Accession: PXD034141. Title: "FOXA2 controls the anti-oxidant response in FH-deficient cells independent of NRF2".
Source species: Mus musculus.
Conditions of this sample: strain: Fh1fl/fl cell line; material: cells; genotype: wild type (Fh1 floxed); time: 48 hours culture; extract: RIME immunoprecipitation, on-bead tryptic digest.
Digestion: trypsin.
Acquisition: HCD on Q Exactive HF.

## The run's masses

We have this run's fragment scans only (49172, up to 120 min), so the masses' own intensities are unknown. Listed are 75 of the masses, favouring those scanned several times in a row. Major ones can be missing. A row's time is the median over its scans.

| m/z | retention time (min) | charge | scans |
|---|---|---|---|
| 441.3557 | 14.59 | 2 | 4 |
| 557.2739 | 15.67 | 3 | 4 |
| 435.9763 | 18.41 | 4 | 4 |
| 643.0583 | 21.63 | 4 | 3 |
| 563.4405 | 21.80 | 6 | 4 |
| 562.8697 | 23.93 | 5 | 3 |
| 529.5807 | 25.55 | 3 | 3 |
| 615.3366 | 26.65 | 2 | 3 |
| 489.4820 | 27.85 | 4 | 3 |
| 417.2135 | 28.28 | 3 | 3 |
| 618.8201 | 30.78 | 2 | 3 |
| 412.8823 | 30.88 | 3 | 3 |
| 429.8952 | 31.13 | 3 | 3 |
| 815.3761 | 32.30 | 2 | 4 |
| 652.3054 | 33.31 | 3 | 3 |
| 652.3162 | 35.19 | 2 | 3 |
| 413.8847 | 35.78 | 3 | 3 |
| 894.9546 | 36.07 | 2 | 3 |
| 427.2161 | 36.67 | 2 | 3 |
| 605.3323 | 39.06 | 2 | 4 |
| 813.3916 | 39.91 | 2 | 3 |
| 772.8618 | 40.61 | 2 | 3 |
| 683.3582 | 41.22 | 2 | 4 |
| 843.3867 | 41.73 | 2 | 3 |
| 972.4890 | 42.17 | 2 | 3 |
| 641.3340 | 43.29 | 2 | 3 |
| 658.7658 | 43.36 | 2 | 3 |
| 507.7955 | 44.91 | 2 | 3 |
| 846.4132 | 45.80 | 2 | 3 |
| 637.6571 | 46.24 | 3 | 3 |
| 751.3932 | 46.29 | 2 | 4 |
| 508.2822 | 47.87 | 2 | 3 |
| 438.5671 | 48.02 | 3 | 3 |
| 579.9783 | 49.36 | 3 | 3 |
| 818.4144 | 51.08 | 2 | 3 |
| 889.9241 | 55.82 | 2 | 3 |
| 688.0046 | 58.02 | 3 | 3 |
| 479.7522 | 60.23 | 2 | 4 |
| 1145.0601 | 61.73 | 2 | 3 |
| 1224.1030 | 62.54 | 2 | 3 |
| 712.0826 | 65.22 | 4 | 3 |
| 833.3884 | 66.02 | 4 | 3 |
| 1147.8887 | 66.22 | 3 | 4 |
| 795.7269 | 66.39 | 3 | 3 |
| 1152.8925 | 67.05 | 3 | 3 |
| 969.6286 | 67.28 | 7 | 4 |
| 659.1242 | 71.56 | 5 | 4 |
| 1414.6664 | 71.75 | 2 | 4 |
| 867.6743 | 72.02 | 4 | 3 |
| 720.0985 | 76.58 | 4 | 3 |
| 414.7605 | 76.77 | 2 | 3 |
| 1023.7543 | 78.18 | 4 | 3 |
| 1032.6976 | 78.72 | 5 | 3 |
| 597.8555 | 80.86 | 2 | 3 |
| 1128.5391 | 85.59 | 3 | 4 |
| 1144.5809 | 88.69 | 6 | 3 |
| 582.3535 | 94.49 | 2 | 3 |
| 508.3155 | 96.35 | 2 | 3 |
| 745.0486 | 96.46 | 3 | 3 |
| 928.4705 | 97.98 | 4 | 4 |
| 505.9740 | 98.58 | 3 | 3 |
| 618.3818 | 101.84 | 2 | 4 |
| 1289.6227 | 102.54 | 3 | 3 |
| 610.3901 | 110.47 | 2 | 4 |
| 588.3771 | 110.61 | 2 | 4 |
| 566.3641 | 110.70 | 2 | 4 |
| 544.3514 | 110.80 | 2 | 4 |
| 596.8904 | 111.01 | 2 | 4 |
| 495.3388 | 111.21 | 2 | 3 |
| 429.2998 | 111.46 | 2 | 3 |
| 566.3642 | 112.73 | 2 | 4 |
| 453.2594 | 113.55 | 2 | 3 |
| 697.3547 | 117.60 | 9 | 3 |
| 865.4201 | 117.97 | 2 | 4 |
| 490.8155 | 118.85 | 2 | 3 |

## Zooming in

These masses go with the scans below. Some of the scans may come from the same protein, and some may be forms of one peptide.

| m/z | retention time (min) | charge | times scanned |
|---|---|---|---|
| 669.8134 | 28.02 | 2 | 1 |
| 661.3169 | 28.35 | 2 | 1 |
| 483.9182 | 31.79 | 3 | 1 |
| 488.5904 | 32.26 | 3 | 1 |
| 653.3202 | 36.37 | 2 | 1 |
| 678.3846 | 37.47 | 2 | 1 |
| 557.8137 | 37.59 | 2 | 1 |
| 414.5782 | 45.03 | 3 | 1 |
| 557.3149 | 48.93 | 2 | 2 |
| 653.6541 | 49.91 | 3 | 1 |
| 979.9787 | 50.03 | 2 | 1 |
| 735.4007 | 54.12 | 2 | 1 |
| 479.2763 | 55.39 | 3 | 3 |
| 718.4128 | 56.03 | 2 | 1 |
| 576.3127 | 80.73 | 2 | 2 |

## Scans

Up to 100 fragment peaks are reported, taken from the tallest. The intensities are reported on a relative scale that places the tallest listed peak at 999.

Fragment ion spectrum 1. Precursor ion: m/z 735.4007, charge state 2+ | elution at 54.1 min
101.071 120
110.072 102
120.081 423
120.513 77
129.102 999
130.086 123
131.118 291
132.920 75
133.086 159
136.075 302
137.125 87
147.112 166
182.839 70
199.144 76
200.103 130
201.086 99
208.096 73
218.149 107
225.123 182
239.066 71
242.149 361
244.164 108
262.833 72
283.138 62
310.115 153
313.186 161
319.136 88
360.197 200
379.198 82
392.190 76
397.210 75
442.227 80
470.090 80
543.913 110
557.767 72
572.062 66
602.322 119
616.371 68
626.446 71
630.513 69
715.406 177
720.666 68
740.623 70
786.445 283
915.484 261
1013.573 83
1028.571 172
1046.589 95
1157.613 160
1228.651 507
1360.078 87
Fragment annotation:
  360.197 y3 +GQR
  602.322 y4 +K(+114.03)
  715.406 y5 +L
  786.445 y6 +A
  915.484 y7 +E
  1028.571 y8 +I
  1157.613 y9 +E
  1228.651 y10 +A
  242.149 b2 +LQ
  313.186 b3 +A
  442.227 b4 +E
  225.123 b2-NH3
  101.071 imm Q
Best hit: LQAEIEALK(+114.03)GQR (90%)

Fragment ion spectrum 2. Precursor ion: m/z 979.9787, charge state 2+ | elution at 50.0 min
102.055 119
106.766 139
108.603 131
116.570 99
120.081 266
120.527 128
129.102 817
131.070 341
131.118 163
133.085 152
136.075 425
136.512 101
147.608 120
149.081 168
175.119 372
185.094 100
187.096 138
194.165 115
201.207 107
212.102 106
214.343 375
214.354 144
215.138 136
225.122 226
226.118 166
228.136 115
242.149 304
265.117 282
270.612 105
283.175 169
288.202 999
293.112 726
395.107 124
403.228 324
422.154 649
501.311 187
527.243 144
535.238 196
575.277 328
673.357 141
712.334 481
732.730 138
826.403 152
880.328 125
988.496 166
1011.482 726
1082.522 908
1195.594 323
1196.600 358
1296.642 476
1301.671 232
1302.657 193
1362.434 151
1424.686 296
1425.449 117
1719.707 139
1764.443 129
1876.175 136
Fragment annotation:
  175.119 y1 +R
  288.202 y2 +L
  403.228 y3 +D
  575.277 y5 +GD
  712.334 y6 +H
  1011.482 y8 +GK(+114.03)
  1082.522 y9 +A
  1195.594 y10 +L
  1296.642 y11 +T
  293.112 b2 +YE
  422.154 b3 +E
  535.238 b4 +L
  265.117 a2
  215.138 internal TL
  242.149 internal LQ
  102.055 imm E
  136.075 imm Y
  1196.600 y10 M+1
Best hit: YEELQTLAGK(+114.03)HGDDLR (90%)

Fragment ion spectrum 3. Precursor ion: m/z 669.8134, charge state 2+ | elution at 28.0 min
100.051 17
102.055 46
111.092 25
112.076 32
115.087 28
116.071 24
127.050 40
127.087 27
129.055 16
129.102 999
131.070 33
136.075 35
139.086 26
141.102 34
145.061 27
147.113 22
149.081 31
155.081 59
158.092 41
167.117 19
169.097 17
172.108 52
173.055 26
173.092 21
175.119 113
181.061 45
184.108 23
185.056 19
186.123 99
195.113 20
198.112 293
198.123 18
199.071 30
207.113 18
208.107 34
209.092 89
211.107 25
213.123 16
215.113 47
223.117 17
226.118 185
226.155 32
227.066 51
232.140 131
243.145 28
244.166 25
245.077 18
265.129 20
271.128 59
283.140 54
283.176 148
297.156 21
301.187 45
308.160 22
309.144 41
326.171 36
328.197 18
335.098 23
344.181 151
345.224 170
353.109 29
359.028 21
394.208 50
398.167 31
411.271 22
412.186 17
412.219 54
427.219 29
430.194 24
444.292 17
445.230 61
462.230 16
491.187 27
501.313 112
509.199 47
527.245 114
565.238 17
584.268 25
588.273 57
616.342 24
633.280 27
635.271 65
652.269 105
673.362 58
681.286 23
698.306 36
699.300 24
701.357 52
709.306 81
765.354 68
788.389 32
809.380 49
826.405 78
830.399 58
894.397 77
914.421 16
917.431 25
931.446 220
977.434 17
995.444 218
Fragment annotation:
  175.119 y1 +R
  565.238 y4 +EM(+15.99)N
  652.269 y5 +S
  765.354 y6 +I
  894.397 y7 +E
  995.444 y8 +T
  344.181 b2 +TK(+114.03)
  445.230 b3 +T
  158.092 y1-NH3
  588.273 y5-CH4SO
  701.357 y6-CH4SO
  830.399 y7-CH4SO
  931.446 y8-CH4SO
  977.434 y8-H2O
  326.171 b2-H2O
  427.219 b3-H2O
  102.055 imm E
Best hit: TK(+114.03)TEISEM(+15.99)NR (90%)

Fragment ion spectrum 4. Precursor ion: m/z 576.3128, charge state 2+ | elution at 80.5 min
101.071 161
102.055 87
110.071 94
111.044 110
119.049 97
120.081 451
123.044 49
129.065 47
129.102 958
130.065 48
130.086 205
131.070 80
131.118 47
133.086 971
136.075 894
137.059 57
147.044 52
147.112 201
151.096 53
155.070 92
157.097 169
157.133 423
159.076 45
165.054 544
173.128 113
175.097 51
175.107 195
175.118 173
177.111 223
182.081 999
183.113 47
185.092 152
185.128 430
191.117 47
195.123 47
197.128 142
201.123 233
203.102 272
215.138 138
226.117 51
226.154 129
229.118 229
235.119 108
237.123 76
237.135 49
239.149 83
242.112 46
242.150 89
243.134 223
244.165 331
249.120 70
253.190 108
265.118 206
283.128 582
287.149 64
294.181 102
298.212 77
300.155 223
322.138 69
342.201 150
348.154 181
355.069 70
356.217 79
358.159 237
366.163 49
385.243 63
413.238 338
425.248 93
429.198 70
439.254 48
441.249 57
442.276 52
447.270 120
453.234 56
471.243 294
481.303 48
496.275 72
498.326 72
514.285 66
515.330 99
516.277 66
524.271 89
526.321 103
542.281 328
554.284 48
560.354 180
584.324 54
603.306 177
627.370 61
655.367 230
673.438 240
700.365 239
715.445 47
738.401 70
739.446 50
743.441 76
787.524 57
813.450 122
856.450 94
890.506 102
Fragment annotation:
  182.081 y1 +Y
  283.128 y2 +T
  185.128 b2 +LA
  298.212 b3 +L
  413.238 b4 +D
  526.321 b5 +I
  655.367 b6 +E
  265.118 y2-H2O
  366.163 y3-H2O
  157.133 a2
  385.243 a4
  498.326 a5
  627.370 a6
  300.155 internal ALD
  342.201 internal LDI
  356.217 internal IEI
  358.159 internal DIE
  471.243 internal LDIE
  102.055 imm E
  136.075 imm Y
Best hit: LALDIEITTY (99%)

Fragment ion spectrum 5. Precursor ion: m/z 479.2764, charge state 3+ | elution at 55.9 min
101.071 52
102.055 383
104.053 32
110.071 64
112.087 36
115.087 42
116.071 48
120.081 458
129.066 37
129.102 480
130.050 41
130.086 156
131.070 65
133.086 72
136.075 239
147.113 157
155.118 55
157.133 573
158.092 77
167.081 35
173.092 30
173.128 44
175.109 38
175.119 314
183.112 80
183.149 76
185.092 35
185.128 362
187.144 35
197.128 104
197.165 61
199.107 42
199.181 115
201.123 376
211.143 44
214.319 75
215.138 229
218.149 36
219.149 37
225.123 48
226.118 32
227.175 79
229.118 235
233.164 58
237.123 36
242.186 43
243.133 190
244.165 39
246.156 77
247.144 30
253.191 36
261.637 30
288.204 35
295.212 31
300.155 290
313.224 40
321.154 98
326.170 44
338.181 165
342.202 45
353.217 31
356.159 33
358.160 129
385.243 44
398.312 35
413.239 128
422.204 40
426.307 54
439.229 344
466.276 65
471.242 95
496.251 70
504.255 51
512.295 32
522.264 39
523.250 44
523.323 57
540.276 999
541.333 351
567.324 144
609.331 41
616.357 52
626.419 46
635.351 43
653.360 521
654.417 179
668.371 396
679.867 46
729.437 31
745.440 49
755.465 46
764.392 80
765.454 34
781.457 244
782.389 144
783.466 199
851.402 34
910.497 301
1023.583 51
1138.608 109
Compared with scan 4, the neutral mass is about 284.20 Da heavier. The peaks in common include that scan's b2 and b4. Shifted by that mass: scan 4's y1 to 466.276 (y3 here), y2 to 567.324 (y4 here).
Fragment annotation:
  147.113 y1 +K
  466.276 y3 +YR
  567.324 y4 +T
  668.371 y5 +T
  781.457 y6 +I
  910.497 y7 +E
  1023.583 y8 +I
  512.295 y8²⁺
  1138.608 y9 +D
  185.128 b2 +LA
  413.239 b4 +LD
  129.102 y1-H2O
  130.086 y1-NH3
  653.360 y11-NH3²⁺
  157.133 a2
  385.243 a4
  300.155 internal ALD
  342.202 internal LDI
  358.160 internal DIE
  471.242 internal LDIE
  522.264 internal TTYR
  102.055 imm E
  112.087 imm R-NH3
  136.075 imm Y
Best hit: LALDIEITTYRK (99%)

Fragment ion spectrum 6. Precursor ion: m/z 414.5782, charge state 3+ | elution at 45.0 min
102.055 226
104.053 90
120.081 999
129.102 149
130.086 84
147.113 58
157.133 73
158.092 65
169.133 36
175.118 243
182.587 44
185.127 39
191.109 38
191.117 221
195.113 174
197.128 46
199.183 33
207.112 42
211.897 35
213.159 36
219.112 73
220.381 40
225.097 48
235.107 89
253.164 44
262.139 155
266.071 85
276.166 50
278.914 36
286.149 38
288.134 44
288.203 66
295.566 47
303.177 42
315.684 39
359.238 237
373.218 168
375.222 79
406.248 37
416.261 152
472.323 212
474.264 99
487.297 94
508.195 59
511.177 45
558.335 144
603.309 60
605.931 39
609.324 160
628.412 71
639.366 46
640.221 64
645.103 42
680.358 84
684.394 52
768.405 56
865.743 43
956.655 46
Fragment annotation:
  175.118 y1 +R
  303.177 y2 +Q
  416.261 y3 +L
  487.297 y4 +A
  558.335 y5 +A
  684.394 b6
  158.092 y1-NH3
  286.149 y2-NH3
  102.055 imm E
Best hit: KLAELEAALQR (90%)

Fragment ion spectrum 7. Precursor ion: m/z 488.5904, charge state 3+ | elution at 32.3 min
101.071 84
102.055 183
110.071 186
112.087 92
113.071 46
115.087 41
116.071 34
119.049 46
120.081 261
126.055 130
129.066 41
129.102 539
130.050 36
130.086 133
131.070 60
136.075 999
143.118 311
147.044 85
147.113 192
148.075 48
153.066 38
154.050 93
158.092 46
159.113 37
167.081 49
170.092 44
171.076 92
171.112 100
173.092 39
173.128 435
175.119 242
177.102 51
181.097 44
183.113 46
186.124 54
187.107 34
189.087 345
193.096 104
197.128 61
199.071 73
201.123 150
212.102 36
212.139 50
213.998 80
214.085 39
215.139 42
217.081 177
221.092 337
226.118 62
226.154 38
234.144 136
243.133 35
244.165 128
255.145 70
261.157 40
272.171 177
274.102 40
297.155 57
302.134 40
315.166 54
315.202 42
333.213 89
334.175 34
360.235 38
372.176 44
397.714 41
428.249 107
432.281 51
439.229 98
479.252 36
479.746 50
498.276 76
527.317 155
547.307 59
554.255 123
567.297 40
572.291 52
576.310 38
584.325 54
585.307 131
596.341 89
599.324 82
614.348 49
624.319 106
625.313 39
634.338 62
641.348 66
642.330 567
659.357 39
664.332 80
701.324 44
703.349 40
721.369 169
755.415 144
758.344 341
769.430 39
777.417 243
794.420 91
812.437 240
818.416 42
Fragment annotation: no assignments
Best hit: no reliable match

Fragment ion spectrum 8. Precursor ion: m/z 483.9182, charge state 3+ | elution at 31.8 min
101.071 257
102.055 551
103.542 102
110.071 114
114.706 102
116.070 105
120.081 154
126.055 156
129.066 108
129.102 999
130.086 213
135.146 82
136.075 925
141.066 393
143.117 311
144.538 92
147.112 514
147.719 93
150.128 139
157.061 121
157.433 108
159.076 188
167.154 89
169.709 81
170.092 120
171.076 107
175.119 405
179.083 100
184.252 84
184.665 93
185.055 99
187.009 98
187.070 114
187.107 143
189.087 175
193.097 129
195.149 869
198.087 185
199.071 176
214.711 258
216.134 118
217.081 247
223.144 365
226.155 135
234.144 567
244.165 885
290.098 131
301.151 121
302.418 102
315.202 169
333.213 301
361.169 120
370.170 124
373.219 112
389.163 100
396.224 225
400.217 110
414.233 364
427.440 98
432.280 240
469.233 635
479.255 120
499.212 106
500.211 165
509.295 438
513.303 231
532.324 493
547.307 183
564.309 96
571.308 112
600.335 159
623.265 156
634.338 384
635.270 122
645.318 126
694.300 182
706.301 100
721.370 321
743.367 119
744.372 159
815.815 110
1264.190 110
Fragment annotation:
  147.112 y1 +K
  234.144 y2 +S
  333.213 y3 +V
  432.280 y4 +V
  547.307 y5 +D
  634.338 y6 +S
  721.370 y7 +S
  301.151 b3 +DGK
  414.233 b4 +L
  513.303 b5 +V
  600.335 b6 +S
  129.102 y1-H2O
  130.086 y1-NH3
  216.134 y2-H2O
  315.202 y3-H2O
  396.224 b4-H2O
  290.098 internal SSD
  389.163 internal SSDV
  102.055 imm E
Best hit: DGKLVSESSDVVSK (99%)

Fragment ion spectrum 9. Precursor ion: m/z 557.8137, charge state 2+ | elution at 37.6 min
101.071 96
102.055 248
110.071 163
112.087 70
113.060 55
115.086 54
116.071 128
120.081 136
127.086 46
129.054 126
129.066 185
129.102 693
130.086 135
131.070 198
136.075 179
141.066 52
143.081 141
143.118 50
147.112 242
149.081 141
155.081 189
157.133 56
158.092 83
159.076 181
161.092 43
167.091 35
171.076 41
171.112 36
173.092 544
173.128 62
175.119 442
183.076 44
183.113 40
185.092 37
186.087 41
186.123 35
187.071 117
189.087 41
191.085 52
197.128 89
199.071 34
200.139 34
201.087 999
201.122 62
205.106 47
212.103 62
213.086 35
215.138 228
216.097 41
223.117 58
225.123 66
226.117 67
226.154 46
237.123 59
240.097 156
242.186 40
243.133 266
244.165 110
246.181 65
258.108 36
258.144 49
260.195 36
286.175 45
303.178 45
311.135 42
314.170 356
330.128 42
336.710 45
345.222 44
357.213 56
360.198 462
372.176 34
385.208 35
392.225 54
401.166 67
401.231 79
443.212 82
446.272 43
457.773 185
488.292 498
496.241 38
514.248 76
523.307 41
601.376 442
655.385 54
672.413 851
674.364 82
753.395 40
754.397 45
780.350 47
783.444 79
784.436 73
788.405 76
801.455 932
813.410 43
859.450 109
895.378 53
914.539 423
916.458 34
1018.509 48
Fragment annotation:
  175.119 y1 +R
  303.178 y2 +Q
  360.198 y3 +G
  488.292 y4 +K
  601.376 y5 +L
  672.413 y6 +A
  336.710 y6²⁺
  801.455 y7 +E
  401.231 y7²⁺
  914.539 y8 +I
  457.773 y8²⁺
  201.087 b2 +AE
  314.170 b3 +I
  443.212 b4 +E
  514.248 b5 +A
  158.092 y1-NH3
  655.385 y6-NH3
  783.444 y7-H2O
  784.436 y7-NH3
  392.225 y7-H2O²⁺
  183.076 b2-H2O
  496.241 b5-H2O
  173.092 a2
  286.175 a3
  186.087 internal GQ
  186.123 internal KG
  215.138 internal EI-CO
  225.123 internal EI-H2O
  242.186 internal LK
  243.133 internal EI
  372.176 internal EIE
  101.071 imm Q
  102.055 imm E
  112.087 imm R-NH3
Best hit: AEIEALKGQR (99%)

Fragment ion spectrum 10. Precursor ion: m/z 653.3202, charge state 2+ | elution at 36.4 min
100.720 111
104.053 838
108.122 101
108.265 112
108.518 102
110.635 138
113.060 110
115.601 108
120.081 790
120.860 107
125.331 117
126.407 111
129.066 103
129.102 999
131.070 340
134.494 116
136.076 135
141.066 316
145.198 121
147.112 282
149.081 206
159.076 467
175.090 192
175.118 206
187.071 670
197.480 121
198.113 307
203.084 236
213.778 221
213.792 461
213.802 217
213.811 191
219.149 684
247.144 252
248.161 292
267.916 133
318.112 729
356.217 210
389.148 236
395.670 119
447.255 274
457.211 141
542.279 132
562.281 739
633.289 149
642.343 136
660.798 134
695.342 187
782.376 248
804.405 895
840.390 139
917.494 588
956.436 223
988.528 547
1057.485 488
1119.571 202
Fragment annotation:
  147.112 y1 +K
  248.161 y2 +T
  447.255 y4 +AQ
  562.281 y5 +D
  804.405 y6 +K(+114.03)
  917.494 y7 +I
  988.528 y8 +A
  1119.571 y9 +M
  187.071 b2 +GE
  318.112 b3 +M
  389.148 b4 +A
  129.102 y1-H2O
  159.076 a2
  175.090 internal MA-CO
  203.084 internal MA
  356.217 internal IK(+114.03)
  542.279 internal AIK(+114.03)D
  104.053 imm M
Best hit: GEMAIK(+114.03)DAQTK (90%)

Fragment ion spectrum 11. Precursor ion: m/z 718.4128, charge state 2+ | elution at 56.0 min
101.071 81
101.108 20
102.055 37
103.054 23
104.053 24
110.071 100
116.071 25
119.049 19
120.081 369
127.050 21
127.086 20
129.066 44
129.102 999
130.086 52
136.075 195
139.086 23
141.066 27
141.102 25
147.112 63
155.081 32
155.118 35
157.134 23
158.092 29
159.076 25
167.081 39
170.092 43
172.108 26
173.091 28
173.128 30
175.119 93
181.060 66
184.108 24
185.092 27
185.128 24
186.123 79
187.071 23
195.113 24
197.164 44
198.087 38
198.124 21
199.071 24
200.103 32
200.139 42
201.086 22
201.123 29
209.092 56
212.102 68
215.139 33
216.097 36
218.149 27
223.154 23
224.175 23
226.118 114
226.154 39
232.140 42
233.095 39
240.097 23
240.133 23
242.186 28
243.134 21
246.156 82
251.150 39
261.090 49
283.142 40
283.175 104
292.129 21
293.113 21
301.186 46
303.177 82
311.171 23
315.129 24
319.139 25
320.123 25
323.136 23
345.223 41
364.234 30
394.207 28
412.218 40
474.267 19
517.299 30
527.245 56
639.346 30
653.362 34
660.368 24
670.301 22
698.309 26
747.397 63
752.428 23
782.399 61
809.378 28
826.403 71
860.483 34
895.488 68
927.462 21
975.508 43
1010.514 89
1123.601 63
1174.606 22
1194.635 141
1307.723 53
Fragment annotation:
  175.119 y1 +R
  653.362 y5
  782.399 y6 +E
  895.488 y7 +I
  1010.514 y8 +D
  1123.601 y9 +L
  1194.635 y10 +A
  1307.723 y11 +L
  242.186 b2 +KL
  158.092 y1-NH3
  224.175 b2-H2O
  101.108 a1
  102.055 imm E
  136.075 imm Y
Best hit: KLALDIEITTYR (99%)

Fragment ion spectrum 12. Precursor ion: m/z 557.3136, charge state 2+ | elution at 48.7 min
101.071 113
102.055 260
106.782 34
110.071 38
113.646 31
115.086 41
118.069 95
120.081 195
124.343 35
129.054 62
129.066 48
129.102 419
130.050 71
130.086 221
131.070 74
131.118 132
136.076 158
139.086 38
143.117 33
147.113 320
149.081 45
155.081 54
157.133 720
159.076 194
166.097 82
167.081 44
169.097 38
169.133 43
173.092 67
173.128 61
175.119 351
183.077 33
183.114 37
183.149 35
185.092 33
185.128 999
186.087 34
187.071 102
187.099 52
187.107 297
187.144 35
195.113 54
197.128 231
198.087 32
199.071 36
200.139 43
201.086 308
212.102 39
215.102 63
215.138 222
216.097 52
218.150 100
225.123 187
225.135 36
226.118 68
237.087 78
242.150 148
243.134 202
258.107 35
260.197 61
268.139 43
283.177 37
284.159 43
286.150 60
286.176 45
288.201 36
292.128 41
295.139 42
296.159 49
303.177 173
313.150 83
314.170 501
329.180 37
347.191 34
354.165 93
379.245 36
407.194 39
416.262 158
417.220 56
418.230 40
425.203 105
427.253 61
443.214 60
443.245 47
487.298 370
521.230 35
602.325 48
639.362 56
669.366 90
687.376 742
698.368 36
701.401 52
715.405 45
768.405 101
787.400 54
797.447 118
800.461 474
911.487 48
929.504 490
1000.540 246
Against scan 6, the neutral mass is about 128.10 Da lighter. The peaks in common include scan 6's y1, y2, y3 and y4.
Fragment annotation:
  175.119 y1 +R
  303.177 y2 +Q
  416.262 y3 +L
  487.298 y4 +A
  687.376 y6 +EA
  800.461 y7 +L
  929.504 y8 +E
  1000.540 y9 +A
  185.128 b2 +LA
  314.170 b3 +E
  427.253 b4 +L
  698.368 b7 +EAA
  286.150 y2-NH3
  669.366 y6-H2O
  911.487 y8-H2O
  296.159 b3-H2O
  157.133 a2
  286.176 a3
  173.092 internal AE-CO
  183.077 internal AE-H2O
  201.086 internal AE
  215.138 internal EL-CO
  225.123 internal EL-H2O
  242.150 internal LQ
  243.134 internal EL
  443.214 internal AELE
  101.071 imm Q
  102.055 imm E
Best hit: LAELEAALQR (99%)

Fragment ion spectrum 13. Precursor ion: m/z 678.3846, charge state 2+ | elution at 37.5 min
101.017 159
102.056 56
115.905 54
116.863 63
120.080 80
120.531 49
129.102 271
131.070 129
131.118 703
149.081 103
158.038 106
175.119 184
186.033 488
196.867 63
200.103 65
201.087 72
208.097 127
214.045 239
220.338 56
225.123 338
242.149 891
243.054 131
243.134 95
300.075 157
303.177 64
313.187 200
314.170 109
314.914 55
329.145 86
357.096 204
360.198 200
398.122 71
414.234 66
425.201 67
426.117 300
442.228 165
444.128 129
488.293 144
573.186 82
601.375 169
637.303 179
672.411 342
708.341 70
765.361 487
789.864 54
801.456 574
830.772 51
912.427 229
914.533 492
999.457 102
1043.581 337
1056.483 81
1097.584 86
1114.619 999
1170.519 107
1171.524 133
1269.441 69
Relative to scan 1, the neutral mass is about 114.03 Da lighter. The peaks in common include that scan's b2, b3, b4 and y3. Shifted by that mass: that scan's y4 to 488.293, y5 to 601.375, y6 to 672.411, y7 to 801.456, y8 to 914.533.
Fragment annotation:
  175.119 y1 +R
  303.177 y2 +Q
  360.198 y3 +G
  488.293 y4 +K
  601.375 y5 +L
  672.411 y6 +A
  801.456 y7 +E
  914.533 y8 +I
  1043.581 y9 +E
  1114.619 y10 +A
  242.149 b2 +LQ
  313.187 b3 +A
  442.228 b4 +E
  1097.584 y10-NH3
  225.123 b2-NH3
  425.201 b4-NH3
  414.234 a4
  200.103 internal QA
  201.087 internal AE
  243.134 internal EI
  314.170 internal AEI
  329.145 internal QAE
  102.056 imm E
Best hit: LQAEIEALKGQR (99%)

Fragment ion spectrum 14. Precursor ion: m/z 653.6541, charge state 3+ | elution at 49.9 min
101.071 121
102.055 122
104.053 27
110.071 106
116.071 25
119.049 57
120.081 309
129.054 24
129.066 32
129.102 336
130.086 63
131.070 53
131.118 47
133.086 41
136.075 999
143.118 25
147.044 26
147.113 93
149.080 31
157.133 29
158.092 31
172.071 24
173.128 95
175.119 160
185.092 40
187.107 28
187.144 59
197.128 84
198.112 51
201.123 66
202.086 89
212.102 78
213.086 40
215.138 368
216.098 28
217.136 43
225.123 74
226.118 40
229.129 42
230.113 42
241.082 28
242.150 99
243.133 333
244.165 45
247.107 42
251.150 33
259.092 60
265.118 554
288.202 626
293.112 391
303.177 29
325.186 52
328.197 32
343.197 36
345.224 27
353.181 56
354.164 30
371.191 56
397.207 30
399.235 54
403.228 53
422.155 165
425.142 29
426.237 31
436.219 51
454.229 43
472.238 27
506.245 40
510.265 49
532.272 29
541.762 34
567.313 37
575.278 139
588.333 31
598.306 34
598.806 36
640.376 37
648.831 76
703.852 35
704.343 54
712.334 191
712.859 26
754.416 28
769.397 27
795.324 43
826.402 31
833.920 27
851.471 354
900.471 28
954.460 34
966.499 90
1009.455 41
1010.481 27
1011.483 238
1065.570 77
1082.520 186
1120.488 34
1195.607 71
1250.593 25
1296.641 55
The same neutral mass as scan 2, in a different charge state and at about the same time. Shared peaks include scan 2's y2, y3, y5, y6, y8, y9, y10 and y11.
Fragment annotation:
  175.119 y1 +R
  288.202 y2 +L
  403.228 y3 +D
  575.278 y5 +GD
  712.334 y6 +H
  954.460 y7 +K(+114.03)
  1011.483 y8 +G
  506.245 y8²⁺
  1082.520 y9 +A
  541.762 y9²⁺
  1195.607 y10 +L
  598.306 y10²⁺
  1296.641 y11 +T
  648.831 y11²⁺
  712.859 y12²⁺ +Q
  769.397 y13²⁺ +L
  833.920 y14²⁺ +E
  293.112 b2 +YE
  422.155 b3 +E
  158.092 y1-NH3
  703.852 y12-H2O²⁺
  704.343 y12-NH3²⁺
  265.118 a2
  129.066 internal AG
  187.144 internal TL-CO
  197.128 internal TL-H2O
  212.102 internal QT-H2O
  215.138 internal TL
  225.123 internal EL-H2O
  230.113 internal QT
  241.082 internal EE-H2O
  242.150 internal LQ
  243.133 internal EL
  259.092 internal EE
  325.186 internal LQT-H2O
  343.197 internal LQT
  353.181 internal ELQ-H2O
  371.191 internal ELQ
  425.142 internal HGDD
  472.238 internal ELQT
  101.071 imm Q
  102.055 imm E
  110.071 imm H
  136.075 imm Y
  598.806 y10²⁺ M+1
Best hit: YEELQTLAGK(+114.03)HGDDLR (90%)

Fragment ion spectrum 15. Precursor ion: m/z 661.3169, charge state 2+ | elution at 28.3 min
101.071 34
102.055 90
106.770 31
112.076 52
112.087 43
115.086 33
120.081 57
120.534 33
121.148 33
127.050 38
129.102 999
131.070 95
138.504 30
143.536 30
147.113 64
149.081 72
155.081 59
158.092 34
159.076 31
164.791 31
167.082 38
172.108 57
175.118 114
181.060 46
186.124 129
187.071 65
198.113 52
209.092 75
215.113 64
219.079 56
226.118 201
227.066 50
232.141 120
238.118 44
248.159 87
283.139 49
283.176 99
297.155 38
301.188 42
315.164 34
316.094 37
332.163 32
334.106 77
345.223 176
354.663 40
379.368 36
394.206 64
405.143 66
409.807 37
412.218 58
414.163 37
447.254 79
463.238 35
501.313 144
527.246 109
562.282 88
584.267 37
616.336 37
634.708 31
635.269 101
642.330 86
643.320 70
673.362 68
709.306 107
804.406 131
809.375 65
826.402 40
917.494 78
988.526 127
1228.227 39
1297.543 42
Compared with scan 10, this peptide measures about 15.99 Da heavier. Recurring here: that scan's b2, y1, y2, y4, y5, y6, y7 and y8. Shifted by that mass: scan 10's b3 to 334.106, b4 to 405.143.
Fragment annotation:
  147.113 y1 +K
  248.159 y2 +T
  447.254 y4 +AQ
  562.282 y5 +D
  804.406 y6 +K(+114.03)
  917.494 y7 +I
  988.526 y8 +A
  187.071 b2 +GE
  334.106 b3 +M(+15.99)
  405.143 b4 +A
  129.102 y1-H2O
  316.094 b3-H2O
  159.076 a2
  101.071 imm Q
  102.055 imm E
Best hit: GEM(+15.99)AIK(+114.03)DAQTK (90%)

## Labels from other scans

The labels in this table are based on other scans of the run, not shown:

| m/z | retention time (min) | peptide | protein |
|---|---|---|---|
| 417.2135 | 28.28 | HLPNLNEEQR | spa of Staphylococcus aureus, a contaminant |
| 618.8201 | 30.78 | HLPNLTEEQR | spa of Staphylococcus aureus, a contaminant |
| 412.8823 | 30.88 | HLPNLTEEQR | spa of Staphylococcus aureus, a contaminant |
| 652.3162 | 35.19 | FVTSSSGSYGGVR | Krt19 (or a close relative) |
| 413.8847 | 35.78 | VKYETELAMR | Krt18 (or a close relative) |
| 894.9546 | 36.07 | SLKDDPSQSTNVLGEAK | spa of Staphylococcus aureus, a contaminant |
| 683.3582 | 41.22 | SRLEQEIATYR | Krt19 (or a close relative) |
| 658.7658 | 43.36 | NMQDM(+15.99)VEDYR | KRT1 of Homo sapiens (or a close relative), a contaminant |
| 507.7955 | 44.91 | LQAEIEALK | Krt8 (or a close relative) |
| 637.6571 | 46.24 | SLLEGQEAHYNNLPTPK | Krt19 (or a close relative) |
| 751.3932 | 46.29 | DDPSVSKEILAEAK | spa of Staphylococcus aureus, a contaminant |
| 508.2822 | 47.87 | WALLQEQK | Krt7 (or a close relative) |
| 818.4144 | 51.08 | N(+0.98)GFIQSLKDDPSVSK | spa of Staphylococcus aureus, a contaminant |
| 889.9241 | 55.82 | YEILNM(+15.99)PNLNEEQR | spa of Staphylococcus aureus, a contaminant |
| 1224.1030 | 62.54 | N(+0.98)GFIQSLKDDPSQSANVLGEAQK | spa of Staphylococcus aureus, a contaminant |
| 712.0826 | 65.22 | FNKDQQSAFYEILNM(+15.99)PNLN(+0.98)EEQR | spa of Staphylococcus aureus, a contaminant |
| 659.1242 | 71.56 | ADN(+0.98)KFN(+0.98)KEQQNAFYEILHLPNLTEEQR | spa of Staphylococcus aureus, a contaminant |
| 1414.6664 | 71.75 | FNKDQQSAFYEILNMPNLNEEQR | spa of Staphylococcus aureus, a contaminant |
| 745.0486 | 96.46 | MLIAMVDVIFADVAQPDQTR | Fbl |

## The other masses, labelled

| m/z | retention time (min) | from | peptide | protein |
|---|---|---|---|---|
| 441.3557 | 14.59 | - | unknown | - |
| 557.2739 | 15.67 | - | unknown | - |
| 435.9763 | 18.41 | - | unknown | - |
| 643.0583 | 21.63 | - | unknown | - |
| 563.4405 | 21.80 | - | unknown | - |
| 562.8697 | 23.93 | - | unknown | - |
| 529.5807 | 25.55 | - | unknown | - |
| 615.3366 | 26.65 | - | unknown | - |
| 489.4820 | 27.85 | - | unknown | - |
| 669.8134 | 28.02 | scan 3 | TK(+114.03)TEISEM(+15.99)NR | Krt8 (or a close relative) |
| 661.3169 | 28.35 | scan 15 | GEM(+15.99)AIK(+114.03)DAQTK | Krt8 (or a close relative) |
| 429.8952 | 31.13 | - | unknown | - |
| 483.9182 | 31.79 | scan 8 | DGKLVSESSDVVSK | Krt8 (or a close relative) |
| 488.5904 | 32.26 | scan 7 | unknown | - |
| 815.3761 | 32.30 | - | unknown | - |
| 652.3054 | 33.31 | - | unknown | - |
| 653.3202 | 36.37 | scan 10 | GEMAIK(+114.03)DAQTK | Krt8 (or a close relative) |
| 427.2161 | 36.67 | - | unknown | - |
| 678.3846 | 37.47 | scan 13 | LQAEIEALKGQR | Krt8 (or a close relative) |
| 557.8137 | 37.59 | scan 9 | AEIEALKGQR | Krt8 (or a close relative) |
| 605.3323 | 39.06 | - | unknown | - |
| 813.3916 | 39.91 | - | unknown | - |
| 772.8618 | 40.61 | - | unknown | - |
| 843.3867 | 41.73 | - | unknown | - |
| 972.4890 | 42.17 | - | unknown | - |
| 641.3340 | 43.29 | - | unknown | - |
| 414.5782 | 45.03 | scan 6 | KLAELEAALQR | Krt8 (or a close relative) |
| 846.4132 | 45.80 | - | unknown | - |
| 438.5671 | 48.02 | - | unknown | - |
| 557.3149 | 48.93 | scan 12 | LAELEAALQR | Krt8 (or a close relative) |
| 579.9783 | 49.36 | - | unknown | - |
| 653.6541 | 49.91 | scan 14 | YEELQTLAGK(+114.03)HGDDLR | Krt8 (or a close relative) |
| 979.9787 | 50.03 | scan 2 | YEELQTLAGK(+114.03)HGDDLR | Krt8 (or a close relative) |
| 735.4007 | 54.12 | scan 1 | LQAEIEALK(+114.03)GQR | Krt8 (or a close relative) |
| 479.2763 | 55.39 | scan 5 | LALDIEITTYRK | Krt8 (or a close relative) |
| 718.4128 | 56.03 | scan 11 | KLALDIEITTYR | Krt8 (or a close relative) |
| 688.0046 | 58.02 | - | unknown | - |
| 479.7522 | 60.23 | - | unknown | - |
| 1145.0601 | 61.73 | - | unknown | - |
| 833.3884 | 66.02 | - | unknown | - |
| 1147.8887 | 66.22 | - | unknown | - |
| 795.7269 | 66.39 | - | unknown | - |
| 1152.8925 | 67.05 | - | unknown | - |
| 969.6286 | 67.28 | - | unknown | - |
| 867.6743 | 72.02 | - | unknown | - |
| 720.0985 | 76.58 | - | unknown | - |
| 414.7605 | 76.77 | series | likely an ethoxylated polymer, one of a series 44.026 Da apart in neutral mass | - |
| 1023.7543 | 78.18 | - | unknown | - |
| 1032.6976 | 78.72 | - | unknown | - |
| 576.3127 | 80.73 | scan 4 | LALDIEITTY | Krt8 (or a close relative) |
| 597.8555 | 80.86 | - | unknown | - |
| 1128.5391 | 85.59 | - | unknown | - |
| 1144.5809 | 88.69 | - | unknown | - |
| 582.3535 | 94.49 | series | likely an ethoxylated polymer, one of a series 44.026 Da apart in neutral mass | - |
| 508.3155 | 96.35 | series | likely an ethoxylated polymer, one of a series 44.026 Da apart in neutral mass | - |
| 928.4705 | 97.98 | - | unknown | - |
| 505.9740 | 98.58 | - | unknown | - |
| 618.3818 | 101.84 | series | likely an ethoxylated polymer, one of a series 44.026 Da apart in neutral mass | - |
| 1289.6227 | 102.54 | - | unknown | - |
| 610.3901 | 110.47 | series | likely an ethoxylated polymer, one of a series 44.026 Da apart in neutral mass | - |
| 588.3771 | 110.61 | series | likely an ethoxylated polymer, one of a series 44.026 Da apart in neutral mass | - |
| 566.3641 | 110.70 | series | likely an ethoxylated polymer, one of a series 44.026 Da apart in neutral mass | - |
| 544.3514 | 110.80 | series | likely an ethoxylated polymer, one of a series 44.026 Da apart in neutral mass | - |
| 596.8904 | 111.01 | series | likely an ethoxylated polymer, one of a series 44.026 Da apart in neutral mass | - |
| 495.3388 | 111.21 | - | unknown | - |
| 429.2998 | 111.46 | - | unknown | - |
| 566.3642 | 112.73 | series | likely an ethoxylated polymer, one of a series 44.026 Da apart in neutral mass | - |
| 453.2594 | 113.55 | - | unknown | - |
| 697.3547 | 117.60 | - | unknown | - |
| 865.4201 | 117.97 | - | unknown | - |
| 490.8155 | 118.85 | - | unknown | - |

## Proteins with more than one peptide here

- Scans 1, 2, 3, 4, 5, 6, 8, 9, 10, 11, 12, 13, 14 and 15: 11 peptides of Keratin, type II cytoskeletal 8 (Krt8, P11679). These scans cover residues 292-307, 309-318, 323-334, 348-368, 387-399 and 477-490 of its 490 residues.